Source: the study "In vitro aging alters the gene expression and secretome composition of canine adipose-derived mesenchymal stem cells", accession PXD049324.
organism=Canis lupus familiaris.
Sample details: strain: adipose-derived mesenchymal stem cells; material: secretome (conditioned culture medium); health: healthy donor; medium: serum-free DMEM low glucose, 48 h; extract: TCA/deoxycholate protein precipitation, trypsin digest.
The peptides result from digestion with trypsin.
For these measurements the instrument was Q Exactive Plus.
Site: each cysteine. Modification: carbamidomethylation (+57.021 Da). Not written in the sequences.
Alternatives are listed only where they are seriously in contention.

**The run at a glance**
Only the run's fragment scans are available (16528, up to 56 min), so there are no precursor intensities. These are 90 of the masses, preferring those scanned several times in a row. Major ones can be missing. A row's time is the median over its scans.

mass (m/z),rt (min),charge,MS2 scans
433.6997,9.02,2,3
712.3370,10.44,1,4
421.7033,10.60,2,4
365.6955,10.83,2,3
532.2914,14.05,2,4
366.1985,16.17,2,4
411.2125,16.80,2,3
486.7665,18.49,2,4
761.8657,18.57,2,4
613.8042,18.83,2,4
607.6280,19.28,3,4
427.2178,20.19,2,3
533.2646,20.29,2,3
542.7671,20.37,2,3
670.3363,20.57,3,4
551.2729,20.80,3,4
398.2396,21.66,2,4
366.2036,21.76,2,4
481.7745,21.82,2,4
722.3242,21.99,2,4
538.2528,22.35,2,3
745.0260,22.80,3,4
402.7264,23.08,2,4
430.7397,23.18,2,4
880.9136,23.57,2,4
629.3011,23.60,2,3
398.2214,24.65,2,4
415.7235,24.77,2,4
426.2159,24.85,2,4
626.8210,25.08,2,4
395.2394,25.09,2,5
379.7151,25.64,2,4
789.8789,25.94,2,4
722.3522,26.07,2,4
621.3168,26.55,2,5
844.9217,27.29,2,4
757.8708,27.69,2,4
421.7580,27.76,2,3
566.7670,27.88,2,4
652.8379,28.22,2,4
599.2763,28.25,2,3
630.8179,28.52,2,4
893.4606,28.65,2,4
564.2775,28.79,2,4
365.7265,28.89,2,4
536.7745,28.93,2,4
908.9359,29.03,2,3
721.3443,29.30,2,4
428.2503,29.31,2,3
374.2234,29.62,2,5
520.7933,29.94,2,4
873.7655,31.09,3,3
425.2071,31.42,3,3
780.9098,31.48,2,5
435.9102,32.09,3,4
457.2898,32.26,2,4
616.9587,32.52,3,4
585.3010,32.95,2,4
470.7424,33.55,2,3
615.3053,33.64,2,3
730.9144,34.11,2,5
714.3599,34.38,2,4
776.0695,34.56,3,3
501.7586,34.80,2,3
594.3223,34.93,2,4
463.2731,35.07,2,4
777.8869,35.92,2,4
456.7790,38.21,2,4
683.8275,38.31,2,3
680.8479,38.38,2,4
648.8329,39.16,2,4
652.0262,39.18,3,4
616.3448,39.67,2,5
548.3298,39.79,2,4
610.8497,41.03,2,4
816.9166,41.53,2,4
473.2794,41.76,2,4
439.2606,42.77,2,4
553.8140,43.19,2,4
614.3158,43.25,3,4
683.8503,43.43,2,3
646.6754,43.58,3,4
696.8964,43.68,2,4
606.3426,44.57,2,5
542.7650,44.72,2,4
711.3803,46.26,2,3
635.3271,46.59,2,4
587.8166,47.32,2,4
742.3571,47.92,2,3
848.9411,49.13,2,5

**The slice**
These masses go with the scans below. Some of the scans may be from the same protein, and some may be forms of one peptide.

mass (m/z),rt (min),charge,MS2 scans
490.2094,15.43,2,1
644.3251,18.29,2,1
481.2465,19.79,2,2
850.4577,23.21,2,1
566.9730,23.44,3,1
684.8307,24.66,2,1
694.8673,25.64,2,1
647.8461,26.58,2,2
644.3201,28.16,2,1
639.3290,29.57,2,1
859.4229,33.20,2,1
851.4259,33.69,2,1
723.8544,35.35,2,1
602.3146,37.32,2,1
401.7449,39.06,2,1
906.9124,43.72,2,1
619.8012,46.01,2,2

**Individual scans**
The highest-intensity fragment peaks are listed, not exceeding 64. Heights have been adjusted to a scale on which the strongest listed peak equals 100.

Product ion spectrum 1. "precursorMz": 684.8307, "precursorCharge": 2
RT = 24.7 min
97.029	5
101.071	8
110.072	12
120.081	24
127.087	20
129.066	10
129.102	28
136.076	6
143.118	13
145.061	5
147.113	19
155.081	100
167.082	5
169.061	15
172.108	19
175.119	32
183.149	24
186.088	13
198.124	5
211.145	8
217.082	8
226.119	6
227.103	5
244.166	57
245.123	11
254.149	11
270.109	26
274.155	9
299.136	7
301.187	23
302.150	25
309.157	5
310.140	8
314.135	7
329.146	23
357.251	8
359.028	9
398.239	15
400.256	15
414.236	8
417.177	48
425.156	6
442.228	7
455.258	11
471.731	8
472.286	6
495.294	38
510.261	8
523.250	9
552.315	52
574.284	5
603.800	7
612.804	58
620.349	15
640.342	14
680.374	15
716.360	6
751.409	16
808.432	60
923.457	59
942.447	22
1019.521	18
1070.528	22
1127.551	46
Ranked matches:
* GSPGFDGAQGPPGPK | very strong, 99%
Peaks accounted for:
  101.07 immonium Q
  120.08 immonium F
  127.09 int PG-CO
  129.07 int GA
  129.10 y1-H2O
  145.06 b2
  147.11 y1
  155.08 int PG
  186.09 int QG
  244.17 y2
  299.14 b4
  301.19 y3
  302.15 int PGF
  309.16 int GPPG
  398.24 y4
  417.18 int PGFD
  495.29 y5
  552.32 y6
  603.80 y13-H2O++
  612.80 y13++
  680.37 y7
  751.41 y8
  808.43 y9
  923.46 y10
  1070.53 y11
  1127.55 y12

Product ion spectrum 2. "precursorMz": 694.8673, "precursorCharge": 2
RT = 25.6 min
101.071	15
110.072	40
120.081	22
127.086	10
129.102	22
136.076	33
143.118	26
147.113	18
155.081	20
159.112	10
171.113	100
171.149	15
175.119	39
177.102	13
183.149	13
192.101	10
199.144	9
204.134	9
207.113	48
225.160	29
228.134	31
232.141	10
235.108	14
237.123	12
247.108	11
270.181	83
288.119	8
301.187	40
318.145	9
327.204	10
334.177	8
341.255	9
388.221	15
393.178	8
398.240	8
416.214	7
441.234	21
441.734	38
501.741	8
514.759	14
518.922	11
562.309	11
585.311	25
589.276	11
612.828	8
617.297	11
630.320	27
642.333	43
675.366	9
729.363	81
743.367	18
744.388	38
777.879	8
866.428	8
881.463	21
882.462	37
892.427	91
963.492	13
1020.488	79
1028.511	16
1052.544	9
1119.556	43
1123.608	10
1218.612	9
Ranked matches:
* VAVVQYSGPGQQR | very strong, 99%
Peaks accounted for:
  101.07 immonium Q
  127.09 int GP-CO
  136.08 immonium Y
  143.12 a2
  155.08 int GP
  171.11 b2
  171.15 int VV-CO
  175.12 y1
  199.14 int VV
  228.13 int VQ
  270.18 b3
  327.20 int VVQ
  398.24 int AVVQ
  501.74 y9-H2O++
  585.31 y5
  642.33 y6
  729.36 y7
  892.43 y8
  1020.49 y9
  1119.56 y10
  1218.61 y11

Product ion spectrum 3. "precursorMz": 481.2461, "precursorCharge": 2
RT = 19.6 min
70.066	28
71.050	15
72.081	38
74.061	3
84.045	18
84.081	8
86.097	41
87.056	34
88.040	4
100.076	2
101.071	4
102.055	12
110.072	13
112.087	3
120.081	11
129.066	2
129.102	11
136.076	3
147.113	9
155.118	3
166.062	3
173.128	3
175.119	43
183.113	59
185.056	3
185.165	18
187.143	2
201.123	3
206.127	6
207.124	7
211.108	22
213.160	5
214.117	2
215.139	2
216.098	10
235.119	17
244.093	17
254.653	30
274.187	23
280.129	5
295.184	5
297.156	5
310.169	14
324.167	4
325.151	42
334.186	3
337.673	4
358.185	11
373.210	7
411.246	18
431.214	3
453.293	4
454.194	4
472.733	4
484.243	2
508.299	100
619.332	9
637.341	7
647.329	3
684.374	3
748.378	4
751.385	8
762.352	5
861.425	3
Ranked matches:
* [Gln->pyro-Glu]-QVNEPHVR | very strong, 99%
Peaks accounted for:
  70.07 immonium P
  72.08 immonium V
  84.05 a1
  87.06 immonium N
  101.07 immonium Q
  102.06 immonium E
  110.07 immonium H
  112.09 immonium R-NH3
  175.12 y1
  183.11 a2
  207.12 int PH-CO
  211.11 b2
  214.12 int VN
  216.10 int NE-CO
  235.12 int PH
  244.09 int NE
  254.65 y4++
  274.19 y2
  297.16 a3
  310.17 y5-H2O++
  325.15 b3
  334.19 int PHV
  411.25 y3
  454.19 b4
  472.73 precursor-NH3++
  508.30 y4
  619.33 y5-H2O
  637.34 y5
  751.39 y6

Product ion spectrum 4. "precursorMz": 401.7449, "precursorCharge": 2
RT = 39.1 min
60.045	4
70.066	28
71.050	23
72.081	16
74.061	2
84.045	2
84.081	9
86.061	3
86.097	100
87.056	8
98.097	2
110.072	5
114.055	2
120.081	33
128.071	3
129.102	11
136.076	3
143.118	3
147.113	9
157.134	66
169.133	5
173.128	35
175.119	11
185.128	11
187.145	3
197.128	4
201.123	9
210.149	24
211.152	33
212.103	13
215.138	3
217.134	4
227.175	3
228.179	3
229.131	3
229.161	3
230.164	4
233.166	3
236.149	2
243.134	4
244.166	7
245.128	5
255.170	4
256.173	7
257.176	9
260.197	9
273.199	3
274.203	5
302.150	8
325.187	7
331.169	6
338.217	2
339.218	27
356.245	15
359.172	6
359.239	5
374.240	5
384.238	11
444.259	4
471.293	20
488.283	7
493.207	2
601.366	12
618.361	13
Ranked matches:
* AIFPNLK | strong, 95%
Peaks accounted for:
  70.07 immonium P
  84.08 immonium K-NH3
  86.10 immonium L/I
  87.06 immonium N
  120.08 immonium F
  129.10 y1-H2O
  147.11 y1
  157.13 a2
  185.13 b2
  212.10 int PN
  217.13 int FP-CO
  236.15 y4++
  245.13 int FP
  260.20 y2
  325.19 int PNL
  359.17 int FPN
  374.24 y3
  471.29 y4
  618.36 y5

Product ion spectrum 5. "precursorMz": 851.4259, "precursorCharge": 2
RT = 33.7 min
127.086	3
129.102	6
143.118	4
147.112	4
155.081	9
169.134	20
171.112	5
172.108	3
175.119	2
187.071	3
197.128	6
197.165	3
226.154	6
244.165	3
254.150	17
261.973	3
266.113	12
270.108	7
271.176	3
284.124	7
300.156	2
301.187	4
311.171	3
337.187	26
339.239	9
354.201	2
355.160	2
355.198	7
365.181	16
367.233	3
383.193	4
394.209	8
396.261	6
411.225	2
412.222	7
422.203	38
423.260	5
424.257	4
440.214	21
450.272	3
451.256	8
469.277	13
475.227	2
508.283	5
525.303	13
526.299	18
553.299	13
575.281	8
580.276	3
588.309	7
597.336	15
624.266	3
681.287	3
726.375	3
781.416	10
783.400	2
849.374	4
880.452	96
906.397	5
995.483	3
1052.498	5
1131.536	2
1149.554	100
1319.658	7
Ranked matches:
* EGPVGIPGDPGEAGPAGPK | very strong, 99%
Peaks accounted for:
  127.09 int GP-CO
  129.10 y1-H2O
  143.12 int GI-CO
  147.11 y1
  155.08 int GP
  169.13 int PV-CO
  171.11 int GI
  187.07 b2
  197.13 int PV
  226.15 y2-H2O
  244.17 y2
  254.15 int GPV
  266.11 b3-H2O
  270.11 int PGD
  284.12 b3
  301.19 y3
  311.17 int GPVG
  355.16 int PGEA
  355.20 y4-NH3
  365.18 b4-H2O
  367.23 int PVGI
  383.19 b4
  412.22 a5
  422.20 b5-H2O
  440.21 b5
  469.28 y5
  525.30 a6
  526.30 y6
  553.30 b6
  575.28 y13++
  597.34 y7
  726.38 y8
  783.40 y9
  880.45 y10
  995.48 y11
  1052.50 y12
  1131.54 y13-H2O
  1149.55 y13
  1319.66 y15

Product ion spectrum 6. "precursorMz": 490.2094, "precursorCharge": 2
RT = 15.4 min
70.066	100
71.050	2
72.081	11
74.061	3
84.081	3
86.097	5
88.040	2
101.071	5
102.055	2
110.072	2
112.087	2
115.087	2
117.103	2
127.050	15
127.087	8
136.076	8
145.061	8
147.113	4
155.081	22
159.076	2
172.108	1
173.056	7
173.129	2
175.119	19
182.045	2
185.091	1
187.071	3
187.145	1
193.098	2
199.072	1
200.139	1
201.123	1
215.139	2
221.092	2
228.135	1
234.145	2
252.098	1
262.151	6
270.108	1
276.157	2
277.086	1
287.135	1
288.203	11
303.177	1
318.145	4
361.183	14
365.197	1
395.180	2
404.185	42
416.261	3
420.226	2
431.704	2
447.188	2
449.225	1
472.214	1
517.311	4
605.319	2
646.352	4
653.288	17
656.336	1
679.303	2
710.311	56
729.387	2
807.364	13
Ranked matches:
* GDPGYEGER | very strong, 99%
Peaks accounted for:
  70.07 immonium P
  88.04 immonium D
  102.06 immonium E
  112.09 immonium R-NH3
  127.09 int PG-CO
  136.08 immonium Y
  145.06 a2
  155.08 int PG
  159.08 int EG-CO
  173.06 b2
  175.12 y1
  187.07 int EG
  193.10 int GY-CO
  221.09 int GY
  252.10 b3-H2O
  270.11 b3
  287.14 y2-NH3
  318.15 y5-H2O++
  361.18 y3
  395.18 y7-H2O++
  404.19 y7++
  447.19 int PGYE
  472.21 y4-H2O
  653.29 y5
  710.31 y6
  807.36 y7

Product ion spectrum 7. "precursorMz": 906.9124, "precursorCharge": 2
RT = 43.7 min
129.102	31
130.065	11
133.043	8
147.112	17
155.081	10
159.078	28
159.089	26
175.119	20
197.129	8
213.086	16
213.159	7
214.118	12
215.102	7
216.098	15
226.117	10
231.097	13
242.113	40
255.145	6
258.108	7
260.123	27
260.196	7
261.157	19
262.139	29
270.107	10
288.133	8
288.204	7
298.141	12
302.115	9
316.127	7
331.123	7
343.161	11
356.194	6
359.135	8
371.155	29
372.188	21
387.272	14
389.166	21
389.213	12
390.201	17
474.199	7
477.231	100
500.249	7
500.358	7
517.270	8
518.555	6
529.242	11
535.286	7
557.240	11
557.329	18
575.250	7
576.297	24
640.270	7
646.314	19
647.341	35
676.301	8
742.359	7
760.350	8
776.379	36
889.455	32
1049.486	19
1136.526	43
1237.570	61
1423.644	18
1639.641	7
Ranked matches:
* TGTEWTSCIEAVSQDK picked at isotope +1 | very strong, 99%
Peaks accounted for:
  129.10 y1-H2O
  133.04 immonium C(cam)
  147.11 y1
  159.08 b2
  159.09 immonium W
  213.09 int TE-H2O
  216.10 int SQ
  231.10 int TE
  242.11 b3-H2O
  260.12 b3
  262.14 y2
  288.13 int WT
  316.13 int EW
  331.12 int SQD
  371.16 b4-H2O
  372.19 y3-H2O
  389.17 b4
  390.20 y3
  474.20 int GTEW
  477.23 y4
  557.24 b5-H2O
  575.25 b5
  576.30 y5
  647.34 y6
  676.30 b6
  776.38 y7
  889.46 y8
  1049.49 y9
  1136.53 y10
  1237.57 y11
  1423.64 y12

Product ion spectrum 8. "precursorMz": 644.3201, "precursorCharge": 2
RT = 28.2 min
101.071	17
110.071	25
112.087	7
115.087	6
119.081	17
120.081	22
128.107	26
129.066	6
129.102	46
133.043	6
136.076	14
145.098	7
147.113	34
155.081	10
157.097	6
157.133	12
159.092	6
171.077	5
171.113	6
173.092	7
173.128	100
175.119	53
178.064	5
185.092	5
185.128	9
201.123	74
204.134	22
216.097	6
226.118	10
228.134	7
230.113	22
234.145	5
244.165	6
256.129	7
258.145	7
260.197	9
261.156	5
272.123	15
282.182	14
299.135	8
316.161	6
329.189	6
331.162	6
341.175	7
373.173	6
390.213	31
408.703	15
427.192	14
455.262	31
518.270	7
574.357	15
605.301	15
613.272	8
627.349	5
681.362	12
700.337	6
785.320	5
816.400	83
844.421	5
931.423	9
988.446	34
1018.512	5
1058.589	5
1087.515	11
Ranked matches:
* VTVGDPNSQWGK | very strong, 99%
Peaks accounted for:
  101.07 immonium Q
  129.10 y1-H2O
  147.11 y1
  157.10 int VG
  159.09 immonium W
  173.13 a2
  201.12 b2
  204.13 y2
  216.10 int SQ
  258.15 int TVG
  272.12 int VGD
  282.18 b3-H2O
  299.14 int PNS
  373.17 int TVGD
  390.21 y3
  408.70 y7++
  427.19 int PNSQ
  518.27 y4
  605.30 y5
  613.27 int PNSQW
  816.40 y7
  931.42 y8
  988.45 y9
  1087.52 y10

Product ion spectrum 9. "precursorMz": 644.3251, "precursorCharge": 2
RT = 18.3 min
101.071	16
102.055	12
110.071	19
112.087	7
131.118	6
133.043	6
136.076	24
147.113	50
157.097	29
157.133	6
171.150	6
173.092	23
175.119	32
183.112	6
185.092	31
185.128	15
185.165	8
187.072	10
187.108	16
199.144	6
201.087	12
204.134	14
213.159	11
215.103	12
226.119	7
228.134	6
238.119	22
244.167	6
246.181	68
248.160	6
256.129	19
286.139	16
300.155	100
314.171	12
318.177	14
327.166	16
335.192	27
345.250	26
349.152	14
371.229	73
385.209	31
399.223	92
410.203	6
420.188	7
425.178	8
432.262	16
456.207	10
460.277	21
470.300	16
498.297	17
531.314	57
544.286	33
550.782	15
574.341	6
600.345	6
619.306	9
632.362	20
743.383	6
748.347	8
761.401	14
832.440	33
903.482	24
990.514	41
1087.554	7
Ranked matches:
* EAPSAAETPVSTK | very strong, 99%
Peaks accounted for:
  102.06 a1
  147.11 y1
  173.09 a2
  201.09 b2
  238.12 int APS-H2O
  248.16 y2
  256.13 int APS
  327.17 int APSA
  335.19 y3
  385.21 int TPVS
  456.21 b5
  531.31 y5
  544.29 y11++
  632.36 y6
  743.38 y7-H2O
  761.40 y7
  832.44 y8
  903.48 y9
  990.51 y10
  1087.55 y11

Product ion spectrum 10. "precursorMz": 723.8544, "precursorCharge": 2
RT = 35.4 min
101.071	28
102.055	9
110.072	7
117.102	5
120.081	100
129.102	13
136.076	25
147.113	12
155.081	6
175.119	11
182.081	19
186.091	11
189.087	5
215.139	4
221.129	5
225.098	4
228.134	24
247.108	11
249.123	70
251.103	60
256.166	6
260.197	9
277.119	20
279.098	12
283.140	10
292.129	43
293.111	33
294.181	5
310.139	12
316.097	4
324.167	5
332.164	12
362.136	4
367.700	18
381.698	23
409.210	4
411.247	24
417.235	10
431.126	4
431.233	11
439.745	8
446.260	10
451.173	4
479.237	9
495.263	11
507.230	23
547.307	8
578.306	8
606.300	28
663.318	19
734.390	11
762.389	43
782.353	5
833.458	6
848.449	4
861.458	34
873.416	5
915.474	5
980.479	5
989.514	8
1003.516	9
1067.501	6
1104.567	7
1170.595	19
Ranked matches:
* FEPGQSHVGVVQY | weak, 60%
Peaks accounted for:
  101.07 immonium Q
  102.06 immonium E
  110.07 immonium H
  120.08 immonium F
  136.08 immonium Y
  182.08 y1
  249.12 a2
  256.17 int VGV
  277.12 b2
  283.14 int PGQ
  292.13 y2-H2O
  293.11 y2-NH3
  310.14 y2
  324.17 int SHV
  409.21 y3
  507.23 int PGQSH
  606.30 int PGQSHV
  1170.60 y11

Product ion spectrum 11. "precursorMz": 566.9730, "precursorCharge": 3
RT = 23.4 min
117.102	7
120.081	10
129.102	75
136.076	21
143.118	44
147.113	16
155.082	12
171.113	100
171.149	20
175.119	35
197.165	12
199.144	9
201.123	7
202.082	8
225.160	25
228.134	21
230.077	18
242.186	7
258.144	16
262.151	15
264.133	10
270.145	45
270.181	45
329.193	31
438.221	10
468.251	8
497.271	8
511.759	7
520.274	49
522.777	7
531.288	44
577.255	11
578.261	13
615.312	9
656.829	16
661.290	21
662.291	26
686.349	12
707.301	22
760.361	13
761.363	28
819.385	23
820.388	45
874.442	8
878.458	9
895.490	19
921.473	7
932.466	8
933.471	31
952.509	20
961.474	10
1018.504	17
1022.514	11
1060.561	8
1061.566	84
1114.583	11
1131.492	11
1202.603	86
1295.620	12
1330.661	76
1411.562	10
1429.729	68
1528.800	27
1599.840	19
Compared with scan 2, the neutral mass is about 310.18 Da heavier. Recurring here: scan 2's b2, b3 and y1. Moved by the same mass: that scan's y5 to 895.49 (y8 here), y6 to 952.51 (y9 here), y8 to 1202.60 (y11 here), y9 to 1330.66 (y12 here), y10 to 1429.73 (y13 here).
Ranked matches:
* VAVVQYSGPGQQRPGR | very strong, 99%
Peaks accounted for:
  136.08 immonium Y
  143.12 a2
  155.08 int GP
  171.11 b2
  171.15 int VV-CO
  175.12 y1
  199.14 int VV
  228.13 int VQ
  242.19 a3
  270.18 b3
  329.19 y3
  511.76 y10-NH3++
  520.27 y10++
  656.83 y12-H2O++
  878.46 y8-NH3
  895.49 y8
  952.51 y9
  1022.51 y10-NH3
  1202.60 y11
  1330.66 y12
  1429.73 y13
  1528.80 y14
  1599.84 y15

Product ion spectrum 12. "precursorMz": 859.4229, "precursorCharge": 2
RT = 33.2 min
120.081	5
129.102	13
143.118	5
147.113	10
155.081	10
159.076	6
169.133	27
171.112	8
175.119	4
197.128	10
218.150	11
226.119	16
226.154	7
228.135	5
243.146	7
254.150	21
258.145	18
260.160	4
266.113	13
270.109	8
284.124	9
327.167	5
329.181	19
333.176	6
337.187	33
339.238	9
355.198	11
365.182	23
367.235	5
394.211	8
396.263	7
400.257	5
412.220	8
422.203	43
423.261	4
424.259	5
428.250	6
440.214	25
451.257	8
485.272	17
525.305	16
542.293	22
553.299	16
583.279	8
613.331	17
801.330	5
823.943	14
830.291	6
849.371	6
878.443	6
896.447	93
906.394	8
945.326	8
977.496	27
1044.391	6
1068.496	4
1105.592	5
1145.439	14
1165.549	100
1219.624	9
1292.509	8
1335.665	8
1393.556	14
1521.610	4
Against scan 5, the neutral mass is about 15.99 Da heavier. The peaks in common include scan 5's b3, b5, b6 and y1. Shifted by that mass: that scan's y2 to 260.16, y5 to 485.27, y6 to 542.29, y7 to 613.33, y10 to 896.45.
Ranked matches:
* EGPVGIPGDPGEAGPAGP[Oxidation]K | moderate, 65%
* EGPVGIPGDPGEAGP[Oxidation]AGPK | very weak, 25%
Localization is not certain.
Peaks accounted for, assuming the first:
  129.10 y1-H2O
  143.12 int GI-CO
  147.11 y1
  155.08 int GP
  159.08 a2
  169.13 int PV-CO
  171.11 int GI
  197.13 int PV
  226.12 int AGP
  254.15 int GPV
  260.16 y2
  266.11 b3-H2O
  270.11 int PGD
  284.12 b3
  365.18 b4-H2O
  367.24 int PVGI
  412.22 a5
  422.20 b5-H2O
  440.21 b5
  485.27 y5
  525.31 a6
  542.29 y6
  553.30 b6
  583.28 y13++
  613.33 y7
  878.44 y10-H2O
  896.45 y10
  1068.50 y12
  1165.55 y13
  1335.67 y15

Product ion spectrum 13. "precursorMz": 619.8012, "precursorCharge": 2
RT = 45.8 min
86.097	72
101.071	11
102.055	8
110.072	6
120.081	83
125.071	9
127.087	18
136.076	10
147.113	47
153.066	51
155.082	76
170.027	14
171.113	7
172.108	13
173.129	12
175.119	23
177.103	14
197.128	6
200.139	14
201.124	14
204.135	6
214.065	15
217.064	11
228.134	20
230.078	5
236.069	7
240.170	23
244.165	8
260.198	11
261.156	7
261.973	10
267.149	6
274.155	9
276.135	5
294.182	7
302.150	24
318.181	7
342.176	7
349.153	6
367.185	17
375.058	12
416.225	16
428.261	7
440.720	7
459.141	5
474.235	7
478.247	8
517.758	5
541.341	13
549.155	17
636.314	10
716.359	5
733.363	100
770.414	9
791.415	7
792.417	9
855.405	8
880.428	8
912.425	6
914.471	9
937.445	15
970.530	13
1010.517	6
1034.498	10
Ranked matches:
* GFPGFPGYPGSR | very strong, 99%
Peaks accounted for:
  120.08 immonium F
  136.08 immonium Y
  175.12 y1
  177.10 a2
  274.16 a3
  302.15 b3
  367.19 y7++
  416.23 y4
  440.72 y8++
  517.76 y10++
  636.31 y6
  733.36 y7
  880.43 y8
  937.45 y9
  1034.50 y10

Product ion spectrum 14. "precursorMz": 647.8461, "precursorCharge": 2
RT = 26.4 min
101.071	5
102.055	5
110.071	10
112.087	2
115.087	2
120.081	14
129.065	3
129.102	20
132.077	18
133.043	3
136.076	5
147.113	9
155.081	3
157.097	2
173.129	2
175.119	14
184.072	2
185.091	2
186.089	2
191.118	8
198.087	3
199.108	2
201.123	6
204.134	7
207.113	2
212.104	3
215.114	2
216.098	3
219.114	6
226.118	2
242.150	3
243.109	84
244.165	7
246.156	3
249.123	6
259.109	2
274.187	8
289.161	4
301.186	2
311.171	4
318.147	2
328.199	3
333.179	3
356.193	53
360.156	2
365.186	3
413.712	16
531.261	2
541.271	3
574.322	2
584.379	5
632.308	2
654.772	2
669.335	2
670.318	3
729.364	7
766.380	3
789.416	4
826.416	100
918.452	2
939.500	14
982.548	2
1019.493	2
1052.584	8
Ranked matches:
* NQLLPPTQNNR | very strong, 99%
Peaks accounted for:
  101.07 immonium Q
  112.09 immonium R-NH3
  175.12 y1
  199.11 int PT
  215.11 a2
  242.15 int QL
  243.11 b2
  289.16 y2
  328.20 a3
  356.19 b3
  365.19 y6++
  413.71 y7++
  531.26 y4
  632.31 y5
  729.36 y6
  826.42 y7
  939.50 y8
  1052.58 y9

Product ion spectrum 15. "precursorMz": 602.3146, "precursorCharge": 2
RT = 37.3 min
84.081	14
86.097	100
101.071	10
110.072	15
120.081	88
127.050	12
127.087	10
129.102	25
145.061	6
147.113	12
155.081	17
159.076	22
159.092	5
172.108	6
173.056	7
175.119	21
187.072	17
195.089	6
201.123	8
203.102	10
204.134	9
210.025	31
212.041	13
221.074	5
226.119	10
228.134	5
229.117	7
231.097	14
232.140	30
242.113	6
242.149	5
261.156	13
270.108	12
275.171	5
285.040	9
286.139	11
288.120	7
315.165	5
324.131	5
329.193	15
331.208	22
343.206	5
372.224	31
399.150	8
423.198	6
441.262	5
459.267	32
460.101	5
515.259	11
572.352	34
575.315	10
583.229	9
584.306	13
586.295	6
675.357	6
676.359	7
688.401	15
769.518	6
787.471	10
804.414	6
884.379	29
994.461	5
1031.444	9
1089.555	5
Ranked matches:
* DATEVINSLNK | very strong, 99%
Peaks accounted for:
  84.08 immonium K-NH3
  86.10 immonium L/I
  129.10 y1-H2O
  147.11 y1
  159.08 a2
  187.07 b2
  261.16 y2
  270.11 b3-H2O
  288.12 b3
  315.17 int INS
  399.15 b4-H2O
  575.32 y5
  688.40 y6
  787.47 y7

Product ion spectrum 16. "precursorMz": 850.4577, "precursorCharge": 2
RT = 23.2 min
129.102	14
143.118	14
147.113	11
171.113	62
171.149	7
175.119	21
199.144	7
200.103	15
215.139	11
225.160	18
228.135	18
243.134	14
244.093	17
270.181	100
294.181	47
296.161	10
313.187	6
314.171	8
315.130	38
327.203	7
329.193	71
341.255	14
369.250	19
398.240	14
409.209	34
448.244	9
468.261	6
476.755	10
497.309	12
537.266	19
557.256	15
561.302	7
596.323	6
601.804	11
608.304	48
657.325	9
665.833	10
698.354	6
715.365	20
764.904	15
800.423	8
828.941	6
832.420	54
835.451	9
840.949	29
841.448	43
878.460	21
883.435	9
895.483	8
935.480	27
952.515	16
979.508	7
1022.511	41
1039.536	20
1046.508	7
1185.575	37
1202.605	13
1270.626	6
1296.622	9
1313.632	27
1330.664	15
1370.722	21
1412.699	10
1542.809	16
Ranked matches:
* VAVVQYSGPGQQRPGR picked at isotope +1 | very strong, 99%
Peaks accounted for:
  143.12 a2
  171.11 b2
  171.15 int VV-CO
  175.12 y1
  199.14 int VV
  228.14 int VQ
  270.18 b3
  327.20 int VVQ
  329.19 y3
  341.26 a4
  369.25 b4
  398.24 int AVVQ
  448.24 y8++
  468.26 y4-NH3
  476.76 y9++
  497.31 b5
  596.32 y5-NH3
  601.80 y11++
  657.33 y12-NH3++
  665.83 y12++
  715.37 y13++
  764.90 y14++
  800.42 y15++
  840.95 precursor-H2O++
  841.45 precursor-NH3++
  878.46 y8-NH3
  895.48 y8
  935.48 y9-NH3
  952.52 y9
  1022.51 y10-NH3
  1039.54 y10
  1185.58 y11-NH3
  1202.61 y11
  1313.63 y12-NH3
  1330.66 y12
  1370.72 b13
  1412.70 y13-NH3

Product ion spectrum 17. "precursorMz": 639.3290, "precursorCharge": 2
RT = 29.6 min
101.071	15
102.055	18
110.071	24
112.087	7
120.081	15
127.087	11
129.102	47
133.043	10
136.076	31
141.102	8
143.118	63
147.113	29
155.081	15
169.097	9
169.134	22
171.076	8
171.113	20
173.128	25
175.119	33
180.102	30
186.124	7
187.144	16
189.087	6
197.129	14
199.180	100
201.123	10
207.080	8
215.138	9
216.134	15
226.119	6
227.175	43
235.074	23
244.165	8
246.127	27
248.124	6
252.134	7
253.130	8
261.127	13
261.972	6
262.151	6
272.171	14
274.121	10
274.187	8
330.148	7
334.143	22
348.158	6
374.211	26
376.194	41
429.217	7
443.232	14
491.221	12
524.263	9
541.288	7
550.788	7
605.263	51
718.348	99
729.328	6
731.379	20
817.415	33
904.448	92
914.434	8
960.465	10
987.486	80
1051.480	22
Ranked matches:
* IIM[Oxidation]SVLNDNSR | very strong, 99%
Peaks accounted for:
  112.09 immonium R-NH3
  175.12 y1
  199.18 a2
  207.08 int M[Oxidation]S-CO
  227.18 b2
  235.07 int M[Oxidation]S
  261.13 int IM[Oxidation]
  262.15 y2
  330.15 int IM[Oxidation]S-H2O
  334.14 int M[Oxidation]SV
  348.16 int IM[Oxidation]S
  374.21 b3
  376.19 y3
  443.23 b4-H2O
  491.22 y4
  605.26 y5
  718.35 y6
  817.42 y7
  904.45 y8
  987.49 y9-CH4SO
  1051.48 y9

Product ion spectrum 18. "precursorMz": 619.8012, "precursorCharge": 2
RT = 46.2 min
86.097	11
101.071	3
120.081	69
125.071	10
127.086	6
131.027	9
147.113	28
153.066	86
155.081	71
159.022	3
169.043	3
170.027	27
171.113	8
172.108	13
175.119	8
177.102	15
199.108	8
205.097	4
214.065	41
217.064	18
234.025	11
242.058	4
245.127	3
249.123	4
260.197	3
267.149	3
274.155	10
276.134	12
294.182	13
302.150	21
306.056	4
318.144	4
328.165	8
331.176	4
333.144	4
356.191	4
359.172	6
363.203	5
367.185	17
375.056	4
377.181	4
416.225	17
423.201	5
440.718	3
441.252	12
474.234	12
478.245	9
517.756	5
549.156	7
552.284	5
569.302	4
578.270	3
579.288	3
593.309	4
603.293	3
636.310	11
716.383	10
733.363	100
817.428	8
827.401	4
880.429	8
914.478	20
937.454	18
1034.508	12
The same precursor as scan 13 and at about the same time. The peaks in common include scan 13's y6, y7, y7++, y8, y8++, y9, y10 and y10++.
Ranked matches:
* GFPGFPGYPGSR | very strong, 99%
Peaks accounted for:
  120.08 immonium F
  175.12 y1
  177.10 a2
  205.10 b2
  245.13 y2-NH3
  274.16 a3
  302.15 b3
  318.14 int PGY
  331.18 a4
  359.17 b4
  367.19 y7++
  416.23 y4
  440.72 y8++
  517.76 y10++
  579.29 y5
  603.29 b6
  636.31 y6
  733.36 y7
  880.43 y8
  937.45 y9
  1034.51 y10

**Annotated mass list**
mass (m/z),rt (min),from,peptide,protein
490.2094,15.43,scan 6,GDPGYEGER,COL6A1
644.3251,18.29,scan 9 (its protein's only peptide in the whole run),EAPSAAETPVSTK,MYBBP1A (rests on one peptide)
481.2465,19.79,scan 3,[Gln->pyro-Glu]-QVNEPHVR,COL6A1
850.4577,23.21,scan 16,VAVVQYSGPGQQRPGR picked at isotope +1,COL6A1
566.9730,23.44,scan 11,VAVVQYSGPGQQRPGR,COL6A1
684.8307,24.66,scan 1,GSPGFDGAQGPPGPK,COL6A1
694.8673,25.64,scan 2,VAVVQYSGPGQQR,COL6A1
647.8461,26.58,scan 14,NQLLPPTQNNR,COL6A1
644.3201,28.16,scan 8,VTVGDPNSQWGK,Complement C2 (A0A8I3NQQ5)
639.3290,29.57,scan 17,IIM[Oxidation]SVLNDNSR,Complement C2 (A0A8I3NQQ5)
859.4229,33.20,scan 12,EGPVGIPGDPGEAGPAGP[Oxidation]K (site uncertain),COL6A1
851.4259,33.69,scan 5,EGPVGIPGDPGEAGPAGPK,COL6A1
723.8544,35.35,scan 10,FEPGQSHVGVVQY (uncertain),"COL6A1, if the peptide is right"
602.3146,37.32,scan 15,DATEVINSLNK,Complement C2 (A0A8I3NQQ5)
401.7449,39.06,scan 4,AIFPNLK,Complement C2 (A0A8I3NQQ5)
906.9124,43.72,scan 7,TGTEWTSCIEAVSQDK picked at isotope +1,Complement C2 (A0A8I3NQQ5)
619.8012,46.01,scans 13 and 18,GFPGFPGYPGSR,COL6A1

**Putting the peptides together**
- Scans 1, 2, 3, 5, 6, 11, 12, 13, 14, 16 and 18: 8 peptides of Collagen alpha-1(VI) chain (COL6A1, A0A8C0Z1U8). These scans cover residues 262-270, 346-360, 456-474, 519-530, 711-721, 871-886 and 975-982 of its 1026 residues. Scan 10 may belong here too.
- Scans 4, 7, 8, 15 and 17: 5 peptides of Complement C2 (C2, A0A8I3NQQ5). These scans cover residues 339-360, 555-566 and 666-688 of its 784 residues.